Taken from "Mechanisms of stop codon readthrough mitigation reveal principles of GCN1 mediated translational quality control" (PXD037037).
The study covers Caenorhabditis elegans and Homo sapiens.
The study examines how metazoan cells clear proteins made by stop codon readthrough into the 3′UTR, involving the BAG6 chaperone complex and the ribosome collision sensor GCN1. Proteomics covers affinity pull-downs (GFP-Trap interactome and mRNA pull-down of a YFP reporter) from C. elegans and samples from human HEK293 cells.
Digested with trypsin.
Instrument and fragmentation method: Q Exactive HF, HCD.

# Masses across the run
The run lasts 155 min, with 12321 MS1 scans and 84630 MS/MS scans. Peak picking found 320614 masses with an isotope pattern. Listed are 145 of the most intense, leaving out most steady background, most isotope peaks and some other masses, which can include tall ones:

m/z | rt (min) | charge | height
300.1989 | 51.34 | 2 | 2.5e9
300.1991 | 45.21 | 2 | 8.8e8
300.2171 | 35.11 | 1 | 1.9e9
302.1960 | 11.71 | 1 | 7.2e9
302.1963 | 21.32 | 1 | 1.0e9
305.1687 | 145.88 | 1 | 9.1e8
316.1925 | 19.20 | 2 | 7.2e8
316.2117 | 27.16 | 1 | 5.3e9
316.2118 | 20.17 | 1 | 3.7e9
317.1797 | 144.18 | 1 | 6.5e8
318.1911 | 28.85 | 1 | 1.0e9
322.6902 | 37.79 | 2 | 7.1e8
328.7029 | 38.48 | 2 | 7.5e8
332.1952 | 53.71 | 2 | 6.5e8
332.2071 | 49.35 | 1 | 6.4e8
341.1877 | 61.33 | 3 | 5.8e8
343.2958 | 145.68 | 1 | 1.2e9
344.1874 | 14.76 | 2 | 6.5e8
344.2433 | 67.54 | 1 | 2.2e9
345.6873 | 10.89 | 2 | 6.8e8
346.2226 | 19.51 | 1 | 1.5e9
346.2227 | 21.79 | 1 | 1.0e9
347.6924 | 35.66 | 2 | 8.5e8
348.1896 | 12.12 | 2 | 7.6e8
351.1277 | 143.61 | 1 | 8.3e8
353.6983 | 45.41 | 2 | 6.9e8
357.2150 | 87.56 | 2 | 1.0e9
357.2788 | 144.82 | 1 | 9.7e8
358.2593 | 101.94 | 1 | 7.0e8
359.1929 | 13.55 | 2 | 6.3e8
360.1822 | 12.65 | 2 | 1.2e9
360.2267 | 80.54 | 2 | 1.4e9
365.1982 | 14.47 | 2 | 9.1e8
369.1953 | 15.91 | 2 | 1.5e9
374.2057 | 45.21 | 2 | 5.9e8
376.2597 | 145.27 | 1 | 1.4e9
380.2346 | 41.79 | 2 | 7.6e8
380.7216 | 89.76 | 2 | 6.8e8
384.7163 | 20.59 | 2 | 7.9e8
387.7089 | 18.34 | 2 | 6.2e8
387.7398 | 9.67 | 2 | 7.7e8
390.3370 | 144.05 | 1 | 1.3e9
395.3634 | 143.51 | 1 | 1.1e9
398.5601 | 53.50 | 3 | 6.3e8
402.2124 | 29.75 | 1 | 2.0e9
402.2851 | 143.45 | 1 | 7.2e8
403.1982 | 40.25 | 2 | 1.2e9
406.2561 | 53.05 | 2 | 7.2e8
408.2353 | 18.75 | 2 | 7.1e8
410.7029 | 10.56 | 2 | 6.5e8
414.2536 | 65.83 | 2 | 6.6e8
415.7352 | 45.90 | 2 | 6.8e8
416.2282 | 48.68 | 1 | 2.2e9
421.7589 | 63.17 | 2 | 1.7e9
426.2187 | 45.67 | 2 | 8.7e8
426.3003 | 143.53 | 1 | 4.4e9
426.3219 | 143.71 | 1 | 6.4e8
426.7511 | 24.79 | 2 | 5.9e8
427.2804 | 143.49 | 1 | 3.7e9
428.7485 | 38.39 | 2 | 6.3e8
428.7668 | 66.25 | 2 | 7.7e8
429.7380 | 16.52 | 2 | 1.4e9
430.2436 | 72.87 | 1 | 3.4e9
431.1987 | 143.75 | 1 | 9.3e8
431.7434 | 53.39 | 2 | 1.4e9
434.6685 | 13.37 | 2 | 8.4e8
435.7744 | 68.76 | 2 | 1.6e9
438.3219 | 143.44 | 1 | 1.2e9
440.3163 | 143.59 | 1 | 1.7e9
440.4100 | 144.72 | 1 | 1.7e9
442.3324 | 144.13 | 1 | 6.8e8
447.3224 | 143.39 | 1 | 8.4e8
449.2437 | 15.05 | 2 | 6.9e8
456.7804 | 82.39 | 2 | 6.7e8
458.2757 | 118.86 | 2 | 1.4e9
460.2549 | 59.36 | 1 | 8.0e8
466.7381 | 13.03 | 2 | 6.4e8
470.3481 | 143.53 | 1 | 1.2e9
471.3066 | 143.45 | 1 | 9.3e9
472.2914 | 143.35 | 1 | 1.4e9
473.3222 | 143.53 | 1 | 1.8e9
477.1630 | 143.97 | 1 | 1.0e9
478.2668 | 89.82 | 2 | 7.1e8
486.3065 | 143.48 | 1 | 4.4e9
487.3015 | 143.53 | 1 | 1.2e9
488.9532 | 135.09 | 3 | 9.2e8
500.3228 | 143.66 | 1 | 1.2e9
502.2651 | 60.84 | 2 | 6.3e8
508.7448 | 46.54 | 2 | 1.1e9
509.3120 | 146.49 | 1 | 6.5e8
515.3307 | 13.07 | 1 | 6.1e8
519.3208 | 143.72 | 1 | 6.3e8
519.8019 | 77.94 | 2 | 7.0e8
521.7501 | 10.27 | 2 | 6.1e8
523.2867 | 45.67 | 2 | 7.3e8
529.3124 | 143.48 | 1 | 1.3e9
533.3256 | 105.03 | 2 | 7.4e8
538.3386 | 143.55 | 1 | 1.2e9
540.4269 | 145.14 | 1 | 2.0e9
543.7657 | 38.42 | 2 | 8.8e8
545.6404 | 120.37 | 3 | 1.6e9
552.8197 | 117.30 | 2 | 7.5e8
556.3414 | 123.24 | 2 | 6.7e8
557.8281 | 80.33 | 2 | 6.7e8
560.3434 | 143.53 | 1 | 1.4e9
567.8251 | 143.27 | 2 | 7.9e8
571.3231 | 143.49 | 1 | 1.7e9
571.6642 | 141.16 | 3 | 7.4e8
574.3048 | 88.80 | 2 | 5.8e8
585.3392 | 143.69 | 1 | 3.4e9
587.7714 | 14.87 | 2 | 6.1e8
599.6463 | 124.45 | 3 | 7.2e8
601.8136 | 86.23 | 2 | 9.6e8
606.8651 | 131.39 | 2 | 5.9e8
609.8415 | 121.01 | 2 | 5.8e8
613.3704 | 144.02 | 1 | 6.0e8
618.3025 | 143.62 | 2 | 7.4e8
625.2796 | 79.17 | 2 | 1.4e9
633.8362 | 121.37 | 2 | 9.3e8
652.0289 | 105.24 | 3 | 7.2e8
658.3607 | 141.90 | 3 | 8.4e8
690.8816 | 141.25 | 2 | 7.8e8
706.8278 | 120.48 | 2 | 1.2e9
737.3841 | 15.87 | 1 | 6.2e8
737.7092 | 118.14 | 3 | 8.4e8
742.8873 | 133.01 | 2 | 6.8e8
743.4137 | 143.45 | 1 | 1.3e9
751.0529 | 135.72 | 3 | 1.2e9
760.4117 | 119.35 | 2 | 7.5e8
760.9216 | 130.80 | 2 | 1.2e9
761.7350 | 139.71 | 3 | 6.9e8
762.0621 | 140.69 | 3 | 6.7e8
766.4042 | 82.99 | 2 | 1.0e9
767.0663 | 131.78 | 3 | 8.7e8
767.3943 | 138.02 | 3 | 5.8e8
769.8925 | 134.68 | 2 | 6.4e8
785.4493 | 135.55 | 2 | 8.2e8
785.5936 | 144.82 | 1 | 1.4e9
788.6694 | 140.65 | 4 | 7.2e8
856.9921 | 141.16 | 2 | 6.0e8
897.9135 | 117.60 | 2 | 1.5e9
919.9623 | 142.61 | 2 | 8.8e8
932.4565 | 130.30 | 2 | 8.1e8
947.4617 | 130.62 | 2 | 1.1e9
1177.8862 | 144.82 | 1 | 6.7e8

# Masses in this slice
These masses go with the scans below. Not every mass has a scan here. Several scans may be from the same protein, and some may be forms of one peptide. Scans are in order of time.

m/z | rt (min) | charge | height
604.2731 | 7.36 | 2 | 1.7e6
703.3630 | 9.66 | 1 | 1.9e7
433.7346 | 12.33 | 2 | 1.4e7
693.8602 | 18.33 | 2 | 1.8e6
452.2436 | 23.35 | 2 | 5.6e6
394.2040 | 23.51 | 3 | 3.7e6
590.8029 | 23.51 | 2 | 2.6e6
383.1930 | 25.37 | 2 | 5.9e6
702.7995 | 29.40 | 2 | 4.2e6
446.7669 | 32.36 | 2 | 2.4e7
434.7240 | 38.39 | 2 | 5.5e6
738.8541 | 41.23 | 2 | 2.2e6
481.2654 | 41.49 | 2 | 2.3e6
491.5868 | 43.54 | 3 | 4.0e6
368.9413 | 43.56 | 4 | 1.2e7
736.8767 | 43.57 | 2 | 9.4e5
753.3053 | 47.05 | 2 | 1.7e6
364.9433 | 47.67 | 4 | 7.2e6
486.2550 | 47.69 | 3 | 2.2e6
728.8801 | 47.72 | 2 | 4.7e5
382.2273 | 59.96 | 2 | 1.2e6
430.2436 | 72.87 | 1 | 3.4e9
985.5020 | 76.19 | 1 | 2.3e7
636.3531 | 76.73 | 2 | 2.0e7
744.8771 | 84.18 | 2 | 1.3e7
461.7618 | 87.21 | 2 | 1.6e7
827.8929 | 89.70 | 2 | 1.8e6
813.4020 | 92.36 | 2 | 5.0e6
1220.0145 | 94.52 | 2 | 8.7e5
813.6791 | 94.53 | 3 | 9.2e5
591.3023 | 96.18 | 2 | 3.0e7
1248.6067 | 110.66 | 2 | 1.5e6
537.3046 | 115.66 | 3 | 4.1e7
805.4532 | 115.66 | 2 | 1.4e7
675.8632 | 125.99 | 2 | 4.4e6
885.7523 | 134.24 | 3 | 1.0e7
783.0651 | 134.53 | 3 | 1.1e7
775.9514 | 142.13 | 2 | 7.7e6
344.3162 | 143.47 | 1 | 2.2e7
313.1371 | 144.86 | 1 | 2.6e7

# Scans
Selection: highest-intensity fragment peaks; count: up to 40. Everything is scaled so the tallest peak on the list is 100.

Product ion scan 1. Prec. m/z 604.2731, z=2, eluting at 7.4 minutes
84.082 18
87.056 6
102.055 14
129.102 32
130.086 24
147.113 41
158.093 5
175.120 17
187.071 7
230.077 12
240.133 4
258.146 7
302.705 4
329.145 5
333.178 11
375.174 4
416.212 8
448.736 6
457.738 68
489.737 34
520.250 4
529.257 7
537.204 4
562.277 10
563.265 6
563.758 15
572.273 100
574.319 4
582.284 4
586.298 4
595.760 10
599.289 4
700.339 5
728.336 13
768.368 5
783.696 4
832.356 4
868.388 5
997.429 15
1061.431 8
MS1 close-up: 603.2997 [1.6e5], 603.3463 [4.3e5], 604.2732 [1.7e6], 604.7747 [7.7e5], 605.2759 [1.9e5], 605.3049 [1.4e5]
Possible sequences:
1) NDVRNEM(ox)GEK, probability 99%
Fragment annotation:
  572.273 prec-CH4SO 2+
  457.738 y8-CH4SO 2+
  147.113 y1
  489.737 y8 2+
  129.102 y1-H2O
  130.086 y1-NH3
  84.082 imm. K-NH3
  997.429 b9-CH4SO
  102.055 imm. E
  728.336 b6
  230.077 b2
  333.178 y3
  595.760 prec-NH3 2+
  1061.431 b9
  416.212 y4-CH4SO
  258.146 y2-H2O
  87.056 a1
  700.339 a6
  868.388 b8-CH4SO
  329.145 b3
  599.289 b5

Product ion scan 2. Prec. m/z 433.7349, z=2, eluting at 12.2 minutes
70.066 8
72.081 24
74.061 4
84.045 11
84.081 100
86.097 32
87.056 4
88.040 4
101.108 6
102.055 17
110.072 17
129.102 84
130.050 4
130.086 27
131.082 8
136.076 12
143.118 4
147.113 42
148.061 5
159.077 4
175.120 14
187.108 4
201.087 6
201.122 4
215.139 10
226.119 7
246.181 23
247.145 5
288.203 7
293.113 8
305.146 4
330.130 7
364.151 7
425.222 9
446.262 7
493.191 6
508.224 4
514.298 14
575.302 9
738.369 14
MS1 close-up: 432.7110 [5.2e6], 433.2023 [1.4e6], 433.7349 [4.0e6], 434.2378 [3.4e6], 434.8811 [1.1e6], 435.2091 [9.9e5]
Possible sequences:
1) KYEAEVK, probability 99%
Fragment annotation:
  84.081 imm. K-NH3
  129.102 y1-H2O
  147.113 y1
  130.086 y1-NH3
  72.081 imm. V
  246.181 y2
  102.055 imm. E
  738.369 y6
  136.076 imm. Y
  84.045 imm. E-H2O
  575.302 y5
  425.222 prec-NH3 2+
  446.262 y4
  364.151 YEA internal
  330.130 EAE internal
  101.108 a1
  493.191 YEAE internal

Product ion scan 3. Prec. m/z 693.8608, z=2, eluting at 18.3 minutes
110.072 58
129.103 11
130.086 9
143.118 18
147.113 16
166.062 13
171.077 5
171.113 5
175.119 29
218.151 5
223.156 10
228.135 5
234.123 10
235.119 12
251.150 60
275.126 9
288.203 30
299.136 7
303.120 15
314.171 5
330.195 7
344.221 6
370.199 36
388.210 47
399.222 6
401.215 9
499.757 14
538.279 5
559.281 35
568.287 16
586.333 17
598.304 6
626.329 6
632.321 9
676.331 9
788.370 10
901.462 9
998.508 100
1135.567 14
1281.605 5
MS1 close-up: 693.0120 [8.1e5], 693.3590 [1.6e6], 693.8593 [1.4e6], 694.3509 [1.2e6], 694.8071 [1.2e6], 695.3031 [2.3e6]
Possible sequences:
1) LHHPLYSHPER isolated at M+1, probability 99%
Fragment annotation:
  998.508 y8
  251.150 b2
  110.072 imm. H
  388.210 b3
  370.199 b3-H2O
  559.281 y9-H2O 2+
  175.119 y1
  568.287 y9 2+
  499.757 y8 2+
  1135.567 y9
  235.119 HP internal
  788.370 y6
  223.156 a2
  401.215 y3
  275.126 HH internal
  901.462 y7
  538.279 y4

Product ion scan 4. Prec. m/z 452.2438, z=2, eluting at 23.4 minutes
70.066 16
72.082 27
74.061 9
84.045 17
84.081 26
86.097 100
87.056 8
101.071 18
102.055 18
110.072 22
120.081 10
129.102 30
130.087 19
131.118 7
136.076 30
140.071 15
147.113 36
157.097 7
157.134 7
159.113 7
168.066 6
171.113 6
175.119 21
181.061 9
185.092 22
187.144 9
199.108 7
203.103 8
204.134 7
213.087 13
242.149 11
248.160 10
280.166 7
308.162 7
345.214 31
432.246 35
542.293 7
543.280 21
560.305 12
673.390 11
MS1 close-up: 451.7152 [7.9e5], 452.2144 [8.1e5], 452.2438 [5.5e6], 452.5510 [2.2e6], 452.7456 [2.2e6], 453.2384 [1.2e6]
Possible sequences:
1) ETLQSPTK, probability 99%
Fragment annotation:
  86.097 imm. L/I
  147.113 y1
  432.246 y4
  345.214 y3
  129.102 y1-H2O
  84.081 imm. K-NH3
  185.092 SP internal
  543.280 y5-NH3
  130.087 y1-NH3
  101.071 imm. Q
  102.055 a1
  84.045 imm. E-H2O
  70.066 imm. P
  213.087 b2-H2O
  560.305 y5
  673.390 y6
  242.149 LQ internal
  248.160 y2
  74.061 imm. T
  203.103 a2
  157.097 SP-CO internal
  542.293 y5-H2O
  199.108 PT internal
  171.113 PT-CO internal

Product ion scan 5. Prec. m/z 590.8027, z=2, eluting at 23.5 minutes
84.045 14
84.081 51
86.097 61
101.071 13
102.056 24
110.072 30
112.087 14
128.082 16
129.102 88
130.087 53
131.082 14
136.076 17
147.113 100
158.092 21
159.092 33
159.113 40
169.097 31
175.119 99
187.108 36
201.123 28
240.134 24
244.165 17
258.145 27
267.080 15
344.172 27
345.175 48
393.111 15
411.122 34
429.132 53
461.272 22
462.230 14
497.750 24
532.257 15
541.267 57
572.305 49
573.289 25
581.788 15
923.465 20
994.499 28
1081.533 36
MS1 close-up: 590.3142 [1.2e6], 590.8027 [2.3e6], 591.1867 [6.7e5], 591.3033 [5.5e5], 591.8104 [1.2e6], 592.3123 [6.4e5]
Possible sequences:
1) VSATFRDQEK, probability 90%
Fragment annotation:
  147.113 y1
  129.102 y1-H2O
  541.267 y9 2+
  130.087 y1-NH3
  84.081 imm. K-NH3
  159.113 a2
  1081.533 y9
  187.108 b2
  169.097 b2-H2O
  994.499 y8
  258.145 b3
  497.750 y8 2+
  240.134 b3-H2O
  102.056 imm. E
  923.465 y7
  581.788 prec-H2O 2+
  532.257 y9-H2O 2+
  462.230 y7 2+
  112.087 imm. R-NH3
  84.045 imm. E-H2O
  101.071 imm. Q

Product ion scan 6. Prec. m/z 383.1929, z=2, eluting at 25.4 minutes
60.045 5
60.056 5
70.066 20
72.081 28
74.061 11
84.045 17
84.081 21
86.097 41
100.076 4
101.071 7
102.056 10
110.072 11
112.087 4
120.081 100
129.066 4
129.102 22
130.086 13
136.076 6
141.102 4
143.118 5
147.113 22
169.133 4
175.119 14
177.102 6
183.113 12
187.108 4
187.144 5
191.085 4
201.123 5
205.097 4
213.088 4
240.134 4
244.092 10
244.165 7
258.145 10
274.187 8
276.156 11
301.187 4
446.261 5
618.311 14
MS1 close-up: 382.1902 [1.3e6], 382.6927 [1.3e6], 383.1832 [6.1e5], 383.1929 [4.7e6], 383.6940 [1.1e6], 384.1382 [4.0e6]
Possible sequences:
1) FGDAVEK, probability 98%
Fragment annotation:
  120.081 imm. F
  72.081 imm. V
  147.113 y1
  129.102 y1-H2O
  84.081 imm. K-NH3
  84.045 imm. E-H2O
  618.311 y6
  130.086 y1-NH3
  276.156 y2
  258.145 y2-H2O
  244.092 GDA internal
  102.056 imm. E
  177.102 a2
  446.261 y4
  205.097 b2

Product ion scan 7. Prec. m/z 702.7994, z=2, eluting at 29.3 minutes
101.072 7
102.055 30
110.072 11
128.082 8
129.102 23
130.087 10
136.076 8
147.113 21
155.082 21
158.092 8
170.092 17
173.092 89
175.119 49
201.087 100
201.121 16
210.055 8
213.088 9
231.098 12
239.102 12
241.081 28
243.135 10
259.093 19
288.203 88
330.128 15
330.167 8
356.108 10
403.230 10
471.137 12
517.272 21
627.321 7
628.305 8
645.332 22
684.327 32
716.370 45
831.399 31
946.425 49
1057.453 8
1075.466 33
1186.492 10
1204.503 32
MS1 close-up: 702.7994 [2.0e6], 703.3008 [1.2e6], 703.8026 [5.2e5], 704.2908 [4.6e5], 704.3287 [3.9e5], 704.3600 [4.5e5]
Possible sequences:
1) AEEEDDAQNDIR, probability 99%
Fragment annotation:
  201.087 b2
  173.092 a2
  288.203 y2
  946.425 y8
  175.119 y1
  716.370 y6
  1075.466 y9
  1204.503 y10
  831.399 y7
  102.055 imm. E
  241.081 EE-H2O internal
  645.332 y5
  517.272 y4
  259.093 EE internal
  330.128 b3
  231.098 EE-CO internal
  1186.492 y10-H2O
  403.230 y3
  1057.453 y9-H2O
  628.305 y5-NH3
  158.092 y1-NH3
  101.072 imm. Q
  627.321 y5-H2O

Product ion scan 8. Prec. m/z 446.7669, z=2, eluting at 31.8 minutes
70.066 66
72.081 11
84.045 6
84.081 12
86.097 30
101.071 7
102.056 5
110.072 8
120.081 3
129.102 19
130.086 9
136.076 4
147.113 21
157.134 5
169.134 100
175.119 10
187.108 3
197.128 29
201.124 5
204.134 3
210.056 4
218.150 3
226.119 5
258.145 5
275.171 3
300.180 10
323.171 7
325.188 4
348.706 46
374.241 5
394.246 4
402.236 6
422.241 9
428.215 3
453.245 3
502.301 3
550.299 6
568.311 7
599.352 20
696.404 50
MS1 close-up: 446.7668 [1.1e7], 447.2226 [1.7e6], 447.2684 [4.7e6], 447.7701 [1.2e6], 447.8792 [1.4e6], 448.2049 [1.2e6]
Possible sequences:
1) PVPPQVQK, probability 99%
Fragment annotation:
  169.134 a2
  70.066 imm. P
  696.404 y6
  348.706 y6 2+
  197.128 b2
  147.113 y1
  599.352 y5
  129.102 y1-H2O
  84.081 imm. K-NH3
  72.081 imm. V
  300.180 y5 2+
  422.241 VPPQ internal
  130.086 y1-NH3
  323.171 PPQ internal
  101.071 imm. Q
  550.299 PPQVQ internal
  84.045 imm. Q-NH3
  374.241 y3
  226.119 PQ internal
  258.145 y2-NH3
  325.188 PQV internal
  502.301 y4
  453.245 PQVQ internal
  275.171 y2

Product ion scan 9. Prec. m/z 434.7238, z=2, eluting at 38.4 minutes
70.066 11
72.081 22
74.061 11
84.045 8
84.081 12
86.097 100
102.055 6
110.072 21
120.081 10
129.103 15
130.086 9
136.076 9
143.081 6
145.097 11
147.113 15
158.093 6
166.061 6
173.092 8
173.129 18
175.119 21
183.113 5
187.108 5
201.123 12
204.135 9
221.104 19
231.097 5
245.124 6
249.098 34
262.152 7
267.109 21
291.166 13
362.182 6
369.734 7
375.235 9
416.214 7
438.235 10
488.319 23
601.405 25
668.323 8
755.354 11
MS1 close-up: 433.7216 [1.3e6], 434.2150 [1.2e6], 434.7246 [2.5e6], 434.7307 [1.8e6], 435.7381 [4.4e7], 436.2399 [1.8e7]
Possible sequences:
1) LSTEFSGK, probability 99%
Fragment annotation:
  86.097 imm. L/I
  173.129 a2
  147.113 y1
  129.103 y1-H2O
  291.166 y3
  201.123 b2
  84.081 imm. K-NH3
  755.354 y7
  74.061 imm. T
  120.081 imm. F
  438.235 y4
  130.086 y1-NH3
  204.135 y2
  668.323 y6
  84.045 imm. E-H2O
  102.055 imm. E
  183.113 b2-H2O
  187.108 y2-NH3

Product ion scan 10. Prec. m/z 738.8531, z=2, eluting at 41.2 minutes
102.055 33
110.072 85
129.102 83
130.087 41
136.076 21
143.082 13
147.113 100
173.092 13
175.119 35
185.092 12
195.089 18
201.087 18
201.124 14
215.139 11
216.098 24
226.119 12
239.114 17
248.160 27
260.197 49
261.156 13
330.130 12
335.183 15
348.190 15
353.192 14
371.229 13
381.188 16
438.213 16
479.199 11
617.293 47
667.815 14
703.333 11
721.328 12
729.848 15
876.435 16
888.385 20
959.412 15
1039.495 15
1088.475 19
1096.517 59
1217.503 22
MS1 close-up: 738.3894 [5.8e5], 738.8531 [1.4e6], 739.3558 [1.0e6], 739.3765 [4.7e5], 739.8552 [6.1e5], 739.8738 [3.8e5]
Possible sequences:
1) AATHGYSAEAEELK, probability 99%
Fragment annotation:
  147.113 y1
  110.072 imm. H
  129.102 y1-H2O
  1096.517 y10
  260.197 y2
  617.293 y11 2+
  130.087 y1-NH3
  102.055 imm. E
  1217.503 b12
  136.076 imm. Y
  888.385 b9
  195.089 HG internal
  201.087 AE internal
  239.114 TH internal
  438.213 b5
  876.435 y8
  381.188 b4
  729.848 prec-H2O 2+
  1039.495 y9
  667.815 y12 2+
  353.192 a4
  173.092 AT internal
  143.082 b2
  371.229 y3-H2O
  330.130 EAE internal
  226.119 b3-H2O
  703.333 y13 2+

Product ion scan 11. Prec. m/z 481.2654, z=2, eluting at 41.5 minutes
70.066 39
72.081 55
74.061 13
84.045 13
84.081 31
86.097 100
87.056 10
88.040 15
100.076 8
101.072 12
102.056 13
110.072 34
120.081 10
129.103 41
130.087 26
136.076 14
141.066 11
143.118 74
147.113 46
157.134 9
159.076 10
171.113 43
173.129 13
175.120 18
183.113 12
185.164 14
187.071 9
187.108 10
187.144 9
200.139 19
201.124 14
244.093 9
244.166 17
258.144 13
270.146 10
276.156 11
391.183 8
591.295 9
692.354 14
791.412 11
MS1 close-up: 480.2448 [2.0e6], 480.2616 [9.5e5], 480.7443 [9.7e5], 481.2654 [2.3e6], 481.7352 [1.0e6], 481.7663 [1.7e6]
Possible sequences:
1) AVVTSIDEK, probability 99%
Fragment annotation:
  86.097 imm. L/I
  143.118 a2
  72.081 imm. V
  147.113 y1
  171.113 b2
  129.103 y1-H2O
  84.081 imm. K-NH3
  130.087 y1-NH3
  88.040 imm. D
  201.124 VT internal
  692.354 y6
  74.061 imm. T
  102.056 imm. E
  173.129 VT-CO internal
  258.144 y2-H2O
  84.045 imm. E-H2O
  183.113 VT-H2O internal
  791.412 y7
  276.156 y2
  591.295 y5
  391.183 y3

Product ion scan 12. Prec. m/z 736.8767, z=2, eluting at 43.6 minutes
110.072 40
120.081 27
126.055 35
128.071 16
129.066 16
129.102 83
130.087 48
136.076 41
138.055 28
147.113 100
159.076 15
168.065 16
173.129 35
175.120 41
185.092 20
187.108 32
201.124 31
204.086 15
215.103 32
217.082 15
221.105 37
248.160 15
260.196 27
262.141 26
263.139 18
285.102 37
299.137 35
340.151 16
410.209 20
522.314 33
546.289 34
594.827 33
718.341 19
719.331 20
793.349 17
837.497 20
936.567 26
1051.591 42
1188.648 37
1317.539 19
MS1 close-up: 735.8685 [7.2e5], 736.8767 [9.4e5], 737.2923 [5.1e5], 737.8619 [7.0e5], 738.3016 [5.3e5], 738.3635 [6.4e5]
Possible sequences:
1) M(ox)HHDVTTIPHLR, probability 99%
Fragment annotation:
  1051.591 y9
  175.120 y1
  110.072 imm. H
  221.105 b2-CH4SO
  1188.648 y10
  285.102 b2
  594.827 y10 2+
  522.314 y4
  936.567 y8
  837.497 y7

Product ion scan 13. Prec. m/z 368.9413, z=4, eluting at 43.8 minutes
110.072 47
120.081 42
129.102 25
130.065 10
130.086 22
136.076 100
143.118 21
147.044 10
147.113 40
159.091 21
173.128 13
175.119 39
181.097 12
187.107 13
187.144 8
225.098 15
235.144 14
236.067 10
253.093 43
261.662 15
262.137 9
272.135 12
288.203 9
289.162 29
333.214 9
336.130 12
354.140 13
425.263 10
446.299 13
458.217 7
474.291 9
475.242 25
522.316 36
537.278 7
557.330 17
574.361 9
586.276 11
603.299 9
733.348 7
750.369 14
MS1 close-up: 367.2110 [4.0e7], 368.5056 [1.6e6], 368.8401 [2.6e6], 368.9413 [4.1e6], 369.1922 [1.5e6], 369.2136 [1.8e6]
Possible sequences:
1) M(ox)HHDVTTIPHLR, probability 90%
Fragment annotation:
  110.072 imm. H
  175.119 y1
  522.316 y4
  261.662 y4 2+
  425.263 y3
  288.203 y2
Further peaks fit a co-eluting peptide: TDHFQWNR/3 at m/z 368.51, with y2 289.162, b3 354.140, y3 475.242, y4 603.299, y5 750.369

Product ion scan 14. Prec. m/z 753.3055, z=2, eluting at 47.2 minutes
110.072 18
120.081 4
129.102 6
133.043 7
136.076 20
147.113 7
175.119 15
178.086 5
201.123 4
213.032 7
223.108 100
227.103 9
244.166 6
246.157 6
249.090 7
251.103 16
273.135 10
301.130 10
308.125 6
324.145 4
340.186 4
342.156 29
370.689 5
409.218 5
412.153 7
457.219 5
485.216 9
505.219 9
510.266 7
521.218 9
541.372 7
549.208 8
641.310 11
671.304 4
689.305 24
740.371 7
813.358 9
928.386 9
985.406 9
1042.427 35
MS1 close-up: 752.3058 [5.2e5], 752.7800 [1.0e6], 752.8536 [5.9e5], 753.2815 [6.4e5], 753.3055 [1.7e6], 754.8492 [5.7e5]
Possible sequences: unknown

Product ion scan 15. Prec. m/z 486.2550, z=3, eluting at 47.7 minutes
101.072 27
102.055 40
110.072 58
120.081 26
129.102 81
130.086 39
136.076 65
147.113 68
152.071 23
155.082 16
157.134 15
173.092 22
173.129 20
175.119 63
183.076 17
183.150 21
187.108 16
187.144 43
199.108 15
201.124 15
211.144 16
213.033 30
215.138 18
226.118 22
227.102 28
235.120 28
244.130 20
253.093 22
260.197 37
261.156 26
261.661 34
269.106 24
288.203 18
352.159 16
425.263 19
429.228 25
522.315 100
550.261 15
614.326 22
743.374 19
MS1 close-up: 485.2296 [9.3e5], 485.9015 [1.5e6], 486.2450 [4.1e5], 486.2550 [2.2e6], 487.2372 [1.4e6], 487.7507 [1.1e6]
Compared with scan 13, this peptide measures about 15.99 Da lighter. Recurring here: that scan's y1, y2, y3, y4 and y4 2+.
Possible sequences:
1) MHHDVTTIPHLR, probability 90%
Fragment annotation:
  522.315 y4
  175.119 y1
  110.072 imm. H
  261.661 y4 2+
  269.106 b2
  425.263 y3
  288.203 y2

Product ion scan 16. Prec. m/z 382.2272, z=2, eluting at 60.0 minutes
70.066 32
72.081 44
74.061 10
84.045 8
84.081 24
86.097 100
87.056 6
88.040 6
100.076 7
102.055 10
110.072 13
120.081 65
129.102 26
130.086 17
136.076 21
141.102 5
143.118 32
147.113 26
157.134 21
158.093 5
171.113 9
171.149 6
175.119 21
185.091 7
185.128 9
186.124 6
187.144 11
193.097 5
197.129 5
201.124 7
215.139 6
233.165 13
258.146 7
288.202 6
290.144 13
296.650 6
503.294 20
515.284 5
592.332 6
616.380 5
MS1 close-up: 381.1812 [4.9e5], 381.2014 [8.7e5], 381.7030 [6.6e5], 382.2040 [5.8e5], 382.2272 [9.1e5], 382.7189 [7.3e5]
Possible sequences:
1) FLKNGGK, probability 65%
Fragment annotation:
  86.097 imm. L/I
  120.081 imm. F
  147.113 y1
  129.102 y1-H2O
  84.081 imm. K-NH3
  503.294 b4
  130.086 y1-NH3
  233.165 a2
  186.124 y2-H2O
  87.056 imm. N
  616.380 y6

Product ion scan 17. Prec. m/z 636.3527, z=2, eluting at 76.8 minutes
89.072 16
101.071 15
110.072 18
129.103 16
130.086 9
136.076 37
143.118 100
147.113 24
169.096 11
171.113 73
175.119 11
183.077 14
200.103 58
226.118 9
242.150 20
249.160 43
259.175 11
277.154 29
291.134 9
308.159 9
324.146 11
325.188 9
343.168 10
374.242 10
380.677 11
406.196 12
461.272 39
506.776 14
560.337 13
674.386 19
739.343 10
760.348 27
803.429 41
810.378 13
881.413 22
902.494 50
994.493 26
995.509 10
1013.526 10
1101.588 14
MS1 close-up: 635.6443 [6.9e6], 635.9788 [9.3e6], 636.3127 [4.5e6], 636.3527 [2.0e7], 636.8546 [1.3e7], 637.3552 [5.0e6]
Possible sequences:
1) GIAQVENVSNIK, probability 99%
Fragment annotation:
  143.118 a2
  171.113 b2
  200.103 AQ internal
  902.494 y8
  803.429 y7
  461.272 y4
  994.493 b10-H2O
  147.113 y1
  242.150 b3
  674.386 y6
  129.103 y1-H2O
  101.071 imm. Q
  506.776 y9-H2O 2+
  1101.588 y10
  560.337 y5
  374.242 y3
  1013.526 y9-NH3
  130.086 y1-NH3

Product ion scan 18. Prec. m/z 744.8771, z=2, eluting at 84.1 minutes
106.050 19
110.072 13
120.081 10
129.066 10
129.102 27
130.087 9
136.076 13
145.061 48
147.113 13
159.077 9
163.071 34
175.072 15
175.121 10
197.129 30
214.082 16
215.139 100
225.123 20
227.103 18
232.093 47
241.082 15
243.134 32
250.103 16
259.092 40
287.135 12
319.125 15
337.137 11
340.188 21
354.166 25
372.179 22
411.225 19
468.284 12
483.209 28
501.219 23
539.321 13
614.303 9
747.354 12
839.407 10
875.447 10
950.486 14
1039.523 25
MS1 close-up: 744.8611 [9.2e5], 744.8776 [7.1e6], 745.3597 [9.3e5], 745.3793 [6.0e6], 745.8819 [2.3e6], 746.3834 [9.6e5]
Possible sequences:
1) LEELEEIDLSGNK, probability 70%
Fragment annotation:
  215.139 a2
  243.134 b2
  129.102 y1-H2O
  354.166 b3-H2O
  501.219 EELE internal
  372.179 b3
  225.123 b2-H2O
  147.113 y1
  875.447 y8
  614.303 b5
  130.087 y1-NH3

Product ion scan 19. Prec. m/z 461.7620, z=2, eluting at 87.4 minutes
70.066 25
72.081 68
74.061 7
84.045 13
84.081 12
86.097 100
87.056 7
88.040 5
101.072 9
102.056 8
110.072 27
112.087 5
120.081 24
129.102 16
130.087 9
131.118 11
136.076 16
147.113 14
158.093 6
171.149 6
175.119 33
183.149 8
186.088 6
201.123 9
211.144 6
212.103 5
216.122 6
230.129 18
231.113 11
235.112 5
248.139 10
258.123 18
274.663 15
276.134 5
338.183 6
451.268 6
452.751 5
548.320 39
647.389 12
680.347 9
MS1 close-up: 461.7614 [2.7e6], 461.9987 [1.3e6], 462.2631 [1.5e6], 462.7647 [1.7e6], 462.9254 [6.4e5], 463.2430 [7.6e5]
Possible sequences:
1) QFVPLYR, probability 99%
Fragment annotation:
  86.097 imm. L/I
  72.081 imm. V
  548.320 y4
  175.119 y1
  70.066 imm. P
  120.081 imm. F
  258.123 b2-H2O
  136.076 imm. Y
  274.663 y4 2+
  84.045 imm. Q-NH3
  647.389 y5
  248.139 a2
  101.072 a1
  183.149 PL-CO internal
  451.268 y3
  211.144 PL internal
  158.093 y1-NH3
  338.183 y2
  452.751 prec-H2O 2+
  112.087 imm. R-NH3
  276.134 b2

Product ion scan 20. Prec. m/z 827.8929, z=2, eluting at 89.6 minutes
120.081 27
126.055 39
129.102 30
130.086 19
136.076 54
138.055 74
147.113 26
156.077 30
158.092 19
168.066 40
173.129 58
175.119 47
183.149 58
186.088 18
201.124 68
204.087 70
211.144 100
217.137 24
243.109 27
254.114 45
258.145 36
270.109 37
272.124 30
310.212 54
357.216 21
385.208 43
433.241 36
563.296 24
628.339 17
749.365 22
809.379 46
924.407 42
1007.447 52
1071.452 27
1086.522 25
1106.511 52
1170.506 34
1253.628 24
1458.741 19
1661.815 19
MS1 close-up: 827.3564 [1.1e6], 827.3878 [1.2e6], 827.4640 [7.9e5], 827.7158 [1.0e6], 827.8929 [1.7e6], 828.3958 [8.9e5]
Possible sequences:
1) NAYSLVEEGEPQYR, probability 90%
Fragment annotation:
  136.076 imm. Y
  1007.447 y8
  1106.511 y9
  175.119 y1
  563.296 y4
  749.365 y6
  158.092 a2
  186.088 b2

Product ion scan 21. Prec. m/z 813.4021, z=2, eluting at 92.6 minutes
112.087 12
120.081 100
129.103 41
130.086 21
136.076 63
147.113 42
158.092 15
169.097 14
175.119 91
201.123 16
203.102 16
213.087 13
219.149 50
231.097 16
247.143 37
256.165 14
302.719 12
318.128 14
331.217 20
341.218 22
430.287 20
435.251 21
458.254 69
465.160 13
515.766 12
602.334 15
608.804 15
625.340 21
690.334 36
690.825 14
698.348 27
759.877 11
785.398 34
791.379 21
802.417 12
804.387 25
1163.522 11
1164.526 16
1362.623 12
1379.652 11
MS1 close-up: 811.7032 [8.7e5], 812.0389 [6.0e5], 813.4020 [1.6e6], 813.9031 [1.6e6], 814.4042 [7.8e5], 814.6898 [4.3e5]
Possible sequences:
1) FVYGEDIAEAAERR, probability 99%
Fragment annotation:
  120.081 imm. F
  175.119 y1
  458.254 y8 2+
  136.076 imm. Y
  219.149 a2
  247.143 b2
  690.334 y12 2+
  785.398 y7-NH3
  804.387 prec-H2O 2+
  331.217 y2
  158.092 y1-NH3
  602.334 y5
  608.804 y11 2+
  465.160 YGED internal
  112.087 imm. R-NH3
  515.766 y9 2+
  802.417 y7
  1362.623 y12-NH3
  1379.652 y12

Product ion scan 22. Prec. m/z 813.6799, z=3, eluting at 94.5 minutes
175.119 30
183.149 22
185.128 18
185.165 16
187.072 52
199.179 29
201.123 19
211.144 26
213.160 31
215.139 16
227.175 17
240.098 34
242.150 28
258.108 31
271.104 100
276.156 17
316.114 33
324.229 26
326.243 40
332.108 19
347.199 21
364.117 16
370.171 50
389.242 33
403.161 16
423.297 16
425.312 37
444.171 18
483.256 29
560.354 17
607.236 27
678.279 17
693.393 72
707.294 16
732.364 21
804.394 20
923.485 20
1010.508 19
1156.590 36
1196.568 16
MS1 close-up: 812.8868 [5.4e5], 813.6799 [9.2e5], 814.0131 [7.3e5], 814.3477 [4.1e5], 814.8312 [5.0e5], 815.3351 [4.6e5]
Possible sequences:
1) DAEQYAGDSESM(ox)ESTEPIIVHD, probability 99%
Fragment annotation:
  271.104 y2
  693.393 y6
  187.072 b2
  370.171 y3
  326.243 IIV internal
  240.098 EQ-H2O internal
  316.114 b3
  258.108 EQ internal
  213.160 IV internal
  483.256 y4
  199.179 II-CO internal
  607.236 b5
  324.229 PII internal
  211.144 PI internal
  183.149 PI-CO internal
  347.199 y6 2+
  923.485 y8
  1010.508 y9
  332.108 DSE internal
  444.171 b4
  560.354 PIIVH internal
  678.279 b6
  227.175 II internal
  423.297 PIIV internal
  185.165 IV-CO internal
  364.117 ESM(ox) internal

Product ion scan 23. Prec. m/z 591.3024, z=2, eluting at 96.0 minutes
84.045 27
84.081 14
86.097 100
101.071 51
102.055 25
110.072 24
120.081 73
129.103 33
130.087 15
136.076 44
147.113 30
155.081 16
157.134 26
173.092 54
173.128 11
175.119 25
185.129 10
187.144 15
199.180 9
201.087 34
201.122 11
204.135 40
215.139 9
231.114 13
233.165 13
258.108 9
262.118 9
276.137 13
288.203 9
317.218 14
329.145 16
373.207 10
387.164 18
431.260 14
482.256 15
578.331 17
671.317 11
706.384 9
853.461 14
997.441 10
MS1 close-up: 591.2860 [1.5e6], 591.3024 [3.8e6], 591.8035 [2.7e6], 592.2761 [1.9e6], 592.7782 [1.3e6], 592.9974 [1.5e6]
Possible sequences: unidentified

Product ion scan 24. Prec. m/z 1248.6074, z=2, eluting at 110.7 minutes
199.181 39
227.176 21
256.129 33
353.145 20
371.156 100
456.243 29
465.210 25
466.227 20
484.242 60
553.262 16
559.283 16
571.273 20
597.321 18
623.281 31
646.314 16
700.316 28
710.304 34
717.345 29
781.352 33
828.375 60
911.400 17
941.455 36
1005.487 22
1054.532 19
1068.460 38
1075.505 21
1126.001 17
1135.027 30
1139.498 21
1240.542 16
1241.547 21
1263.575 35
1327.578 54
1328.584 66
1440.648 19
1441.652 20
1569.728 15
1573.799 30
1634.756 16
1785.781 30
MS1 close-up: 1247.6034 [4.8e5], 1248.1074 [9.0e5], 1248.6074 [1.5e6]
Possible sequences:
1) IIPASDLSEQISTAGTEASGTGNM(ox)K isolated at M+2, probability 90%
Fragment annotation:
  371.156 PASD internal
  1328.584 y14 isotope
  484.242 PASDL internal
  1327.578 y14
  199.181 a2
  1068.460 y11
  1263.575 y14-CH4SO
  710.304 y7
  781.352 y8
  256.129 PAS internal
  623.281 y6
  717.345 y8-CH4SO
  465.210 y4
  227.176 b2
  1241.547 y13 isotope
  1139.498 y12
  1075.505 y12-CH4SO
  1441.652 y15 isotope
  571.273 PASDLS internal
  1440.648 y15
  1054.532 b10
  597.321 b6
  1126.001 y23-NH3 2+
  1240.542 y13
  559.283 y6-CH4SO
  646.314 y7-CH4SO

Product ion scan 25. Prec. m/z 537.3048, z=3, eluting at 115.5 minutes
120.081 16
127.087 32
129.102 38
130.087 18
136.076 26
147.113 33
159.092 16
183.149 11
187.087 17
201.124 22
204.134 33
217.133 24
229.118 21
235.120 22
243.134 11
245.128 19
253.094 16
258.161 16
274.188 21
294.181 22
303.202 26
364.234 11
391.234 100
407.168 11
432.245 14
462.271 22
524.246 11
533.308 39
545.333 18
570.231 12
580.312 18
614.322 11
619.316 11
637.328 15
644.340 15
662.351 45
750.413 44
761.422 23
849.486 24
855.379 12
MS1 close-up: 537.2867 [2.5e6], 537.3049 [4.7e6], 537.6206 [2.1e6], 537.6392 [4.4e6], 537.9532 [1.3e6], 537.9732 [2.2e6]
Possible sequences:
1) LLHDTIGVVEAAPFK, probability 98%
Fragment annotation:
  391.234 y3
  662.351 y6
  750.413 b7
  533.308 y5
  129.102 y1-H2O
  147.113 y1
  217.133 PF-CO internal
  849.486 b8
  761.422 y7
  201.124 VE-CO internal
  462.271 y4
  294.181 y2
  229.118 VE internal
  245.128 PF internal
  580.312 b5
  130.087 y1-NH3
  253.094 HD internal
  120.081 imm. F
  644.340 y6-H2O
  364.234 b3
Further peaks fit a co-eluting peptide: VWPHGDYPLIEVGK/3 at m/z 537.29, with y2 204.134, y3 303.202, y4 432.245, y5 545.333, b7 855.379

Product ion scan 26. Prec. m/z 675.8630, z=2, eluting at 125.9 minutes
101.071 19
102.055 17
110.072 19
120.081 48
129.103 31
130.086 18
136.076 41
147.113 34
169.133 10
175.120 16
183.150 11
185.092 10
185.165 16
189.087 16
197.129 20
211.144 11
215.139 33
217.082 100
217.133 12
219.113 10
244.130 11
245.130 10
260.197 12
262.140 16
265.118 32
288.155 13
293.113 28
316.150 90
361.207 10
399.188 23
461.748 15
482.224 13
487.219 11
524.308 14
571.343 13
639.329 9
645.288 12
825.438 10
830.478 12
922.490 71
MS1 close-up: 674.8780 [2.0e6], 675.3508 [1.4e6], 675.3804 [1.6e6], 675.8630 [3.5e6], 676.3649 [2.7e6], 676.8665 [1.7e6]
Possible sequences:
1) TDVLPSVDTYLK, probability 99%
Fragment annotation:
  217.082 b2
  316.150 b3
  922.490 y8
  136.076 imm. Y
  147.113 y1
  265.118 TY internal
  129.103 y1-H2O
  399.188 PSVD internal
  130.086 y1-NH3
  189.087 a2
  461.748 y8 2+
  524.308 y4
  288.155 a3
  260.197 y2
  183.150 LP-CO internal
  211.144 LP internal
  185.092 PS internal
  825.438 y7
  639.329 y5

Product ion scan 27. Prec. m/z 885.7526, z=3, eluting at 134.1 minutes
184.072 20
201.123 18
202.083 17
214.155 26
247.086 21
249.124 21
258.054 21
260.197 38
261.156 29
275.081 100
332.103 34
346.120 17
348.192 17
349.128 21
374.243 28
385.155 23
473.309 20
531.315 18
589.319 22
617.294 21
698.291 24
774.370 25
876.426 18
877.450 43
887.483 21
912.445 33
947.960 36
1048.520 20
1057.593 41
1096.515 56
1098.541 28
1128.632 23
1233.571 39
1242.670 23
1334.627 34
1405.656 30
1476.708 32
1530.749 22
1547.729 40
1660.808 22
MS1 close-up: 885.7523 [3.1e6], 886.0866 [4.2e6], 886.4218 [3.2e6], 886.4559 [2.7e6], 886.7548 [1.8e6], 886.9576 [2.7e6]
Against scan 10, the neutral mass is about 1178.54 Da heavier. The peaks in common include scan 10's y2, y8, y10 and y11 2+.
Possible sequences:
1) NC(cam)GQTSLAYLAAATHGYSAEAEELK, probability 99%
Fragment annotation:
  275.081 b2
  1096.515 y10
  1547.729 y15
  1233.571 y11
  260.197 y2
  947.960 y18 2+
  332.103 b3
  1334.627 y12
  912.445 y17 2+
  1476.708 y14
  1405.656 y13
  1098.541 y21 2+
  774.370 y15 2+
  1660.808 y16
  589.319 y5
  258.054 b2-NH3
  247.086 a2
  617.294 y11 2+
  876.426 y8
  201.123 SL internal
  346.120 C(cam)GQ internal
  348.192 LAY internal
Further peaks fit a co-eluting peptide: QLC(cam)QNAGLDALDVLNK/2 at m/z 886.46, with y2 261.156, y3 374.243, y4 473.309, y8 887.483, y10 1057.593, y11 1128.632, y12 1242.670, y14 1530.749

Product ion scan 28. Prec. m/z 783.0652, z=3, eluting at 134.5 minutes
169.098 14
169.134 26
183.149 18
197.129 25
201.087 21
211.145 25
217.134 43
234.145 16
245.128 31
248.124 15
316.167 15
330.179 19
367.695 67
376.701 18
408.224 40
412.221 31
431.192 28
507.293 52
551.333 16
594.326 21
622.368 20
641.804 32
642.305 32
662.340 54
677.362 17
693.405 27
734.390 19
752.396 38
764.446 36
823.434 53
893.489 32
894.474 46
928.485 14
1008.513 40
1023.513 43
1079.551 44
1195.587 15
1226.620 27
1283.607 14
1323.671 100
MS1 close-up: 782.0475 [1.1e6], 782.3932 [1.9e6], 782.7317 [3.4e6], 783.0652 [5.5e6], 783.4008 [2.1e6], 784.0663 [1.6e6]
Possible sequences:
1) LLPSAC(cam)PERGGGAGGAGLHFAGHR isolated at M+2, probability 50%
Fragment annotation:
  1323.671 b14
  662.340 b14 2+
  894.474 y8
  1079.551 y11
  1008.513 b22-H2O 2+
  1195.587 b12

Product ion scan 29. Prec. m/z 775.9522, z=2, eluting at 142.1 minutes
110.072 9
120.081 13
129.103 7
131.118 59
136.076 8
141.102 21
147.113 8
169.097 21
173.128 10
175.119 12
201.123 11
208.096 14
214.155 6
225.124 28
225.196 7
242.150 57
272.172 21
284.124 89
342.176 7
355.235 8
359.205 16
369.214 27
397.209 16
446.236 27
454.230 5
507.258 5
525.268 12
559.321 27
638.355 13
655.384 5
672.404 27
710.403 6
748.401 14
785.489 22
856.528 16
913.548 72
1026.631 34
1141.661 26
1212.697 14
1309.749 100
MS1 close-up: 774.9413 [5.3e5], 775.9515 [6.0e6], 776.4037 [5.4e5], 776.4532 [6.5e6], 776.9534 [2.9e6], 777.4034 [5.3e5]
Possible sequences:
1) LQPADIGALILSPSR, probability 99%
Fragment annotation:
  1309.749 y13
  284.124 PAD internal
  913.548 y9
  242.150 b2
  1026.631 y10
  225.124 b2-NH3
  446.236 y4
  559.321 y5
  672.404 y6
  1141.661 y11
  785.489 y7
  141.102 PA-CO internal
  169.097 PA internal
  359.205 y3
  856.528 y8
  397.209 PADI internal
  1212.697 y12
  748.401 b8-H2O
  638.355 b6
  525.268 b5
  175.119 y1
  201.123 LS internal
  173.128 LS-CO internal
  355.235 IGAL internal
  342.176 y3-NH3
  710.403 y14-H2O 2+
  214.155 a2
  655.384 y13 2+
  454.230 PADIG internal
  507.258 b5-H2O

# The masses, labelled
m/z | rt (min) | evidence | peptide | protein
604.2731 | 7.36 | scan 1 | NDVRNEM(ox)GEK | nars-1
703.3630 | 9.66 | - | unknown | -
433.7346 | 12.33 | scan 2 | KYEAEVK | nars-1
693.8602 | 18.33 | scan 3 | LHHPLYSHPER isolated at M+1 | azyx-1
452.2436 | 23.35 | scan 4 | ETLQSPTK | exc-4
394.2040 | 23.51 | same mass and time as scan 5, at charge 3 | VSATFRDQEK | pygl-1
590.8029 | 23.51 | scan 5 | VSATFRDQEK | pygl-1
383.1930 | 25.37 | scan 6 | FGDAVEK | copa-1
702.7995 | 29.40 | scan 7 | AEEEDDAQNDIR | ZK512.2
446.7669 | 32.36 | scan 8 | PVPPQVQK | yop-1
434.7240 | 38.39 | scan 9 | LSTEFSGK | XG314
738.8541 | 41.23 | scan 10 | AATHGYSAEAEELK | copa-1
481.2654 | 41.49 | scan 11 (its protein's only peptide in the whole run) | AVVTSIDEK | C49A9.9 (rests on one peptide)
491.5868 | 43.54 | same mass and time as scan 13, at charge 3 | M(ox)HHDVTTIPHLR | azyx-1
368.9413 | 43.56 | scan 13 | M(ox)HHDVTTIPHLR | azyx-1
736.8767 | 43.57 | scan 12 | M(ox)HHDVTTIPHLR | azyx-1
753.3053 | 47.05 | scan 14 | unknown | -
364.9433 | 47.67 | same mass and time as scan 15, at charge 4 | MHHDVTTIPHLR | azyx-1
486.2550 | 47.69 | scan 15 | MHHDVTTIPHLR | azyx-1
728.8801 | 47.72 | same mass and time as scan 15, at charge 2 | MHHDVTTIPHLR | azyx-1
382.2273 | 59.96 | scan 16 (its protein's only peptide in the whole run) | FLKNGGK (uncertain) | daao-1, if the peptide is right (rests on one peptide)
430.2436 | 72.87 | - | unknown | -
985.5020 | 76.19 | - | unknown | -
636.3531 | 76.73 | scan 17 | GIAQVENVSNIK | pygl-1
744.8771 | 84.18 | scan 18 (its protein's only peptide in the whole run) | LEELEEIDLSGNK (uncertain) | PHLPP1, if the peptide is right (rests on one peptide)
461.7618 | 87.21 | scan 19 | QFVPLYR | copa-1
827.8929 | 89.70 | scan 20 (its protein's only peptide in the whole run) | NAYSLVEEGEPQYR | ipp-5 (rests on one peptide)
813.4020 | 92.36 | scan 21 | FVYGEDIAEAAERR | nars-1
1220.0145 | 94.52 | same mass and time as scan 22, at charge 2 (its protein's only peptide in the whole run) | DAEQYAGDSESM(ox)ESTEPIIVHD | ctns-1 (rests on one peptide)
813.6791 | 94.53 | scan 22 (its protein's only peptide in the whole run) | DAEQYAGDSESM(ox)ESTEPIIVHD | ctns-1 (rests on one peptide)
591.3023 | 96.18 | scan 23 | unknown | -
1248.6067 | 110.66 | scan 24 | IIPASDLSEQISTAGTEASGTGNM(ox)K isolated at M+2 | pygl-1
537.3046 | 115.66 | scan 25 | LLHDTIGVVEAAPFK | copa-1
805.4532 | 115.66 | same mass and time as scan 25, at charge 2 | LLHDTIGVVEAAPFK | copa-1
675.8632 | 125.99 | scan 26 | TDVLPSVDTYLK | acox-1.1
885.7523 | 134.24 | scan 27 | NC(cam)GQTSLAYLAAATHGYSAEAEELK | copa-1
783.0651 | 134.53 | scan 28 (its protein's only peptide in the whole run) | LLPSAC(cam)PERGGGAGGAGLHFAGHR isolated at M+2 (uncertain) | APC2, if the peptide is right (rests on one peptide)
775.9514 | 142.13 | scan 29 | LQPADIGALILSPSR | ZK512.2
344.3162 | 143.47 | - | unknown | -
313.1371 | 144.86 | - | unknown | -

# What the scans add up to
- Scans 1, 2 and 21: 3 peptides of Asparagine--tRNA ligase, cytoplasmic (nars-1, Q19722). These scans cover residues 65-71 and 400-423 of its 545 residues.
- Scans 3, 12, 13 and 15: 2 peptides of Alternative N-terminal open reading frame of ZYX-1 (azyx-1, A0A9J5HVW4). These scans cover residues 40-50 and 61-72 of its 166 residues.
- Scans 5, 17 and 24: 3 peptides of Alpha-1,4 glucan phosphorylase (pygl-1, Q9N5U1). These scans cover residues 52-63, 694-718 and 825-834 of its 882 residues.
- Scans 6, 10, 19, 25 and 27: 5 peptides of Coatomer subunit alpha (copa-1, Q9N4H7). These scans cover residues 755-779, 950-964, 1031-1037 and 1181-1187 of its 1232 residues.
- Scans 7 and 29: 2 peptides of Probable ATP-dependent RNA helicase DDX55 homolog (ZK512.2, P34640). These scans cover residues 76-90 and 548-559 of its 578 residues.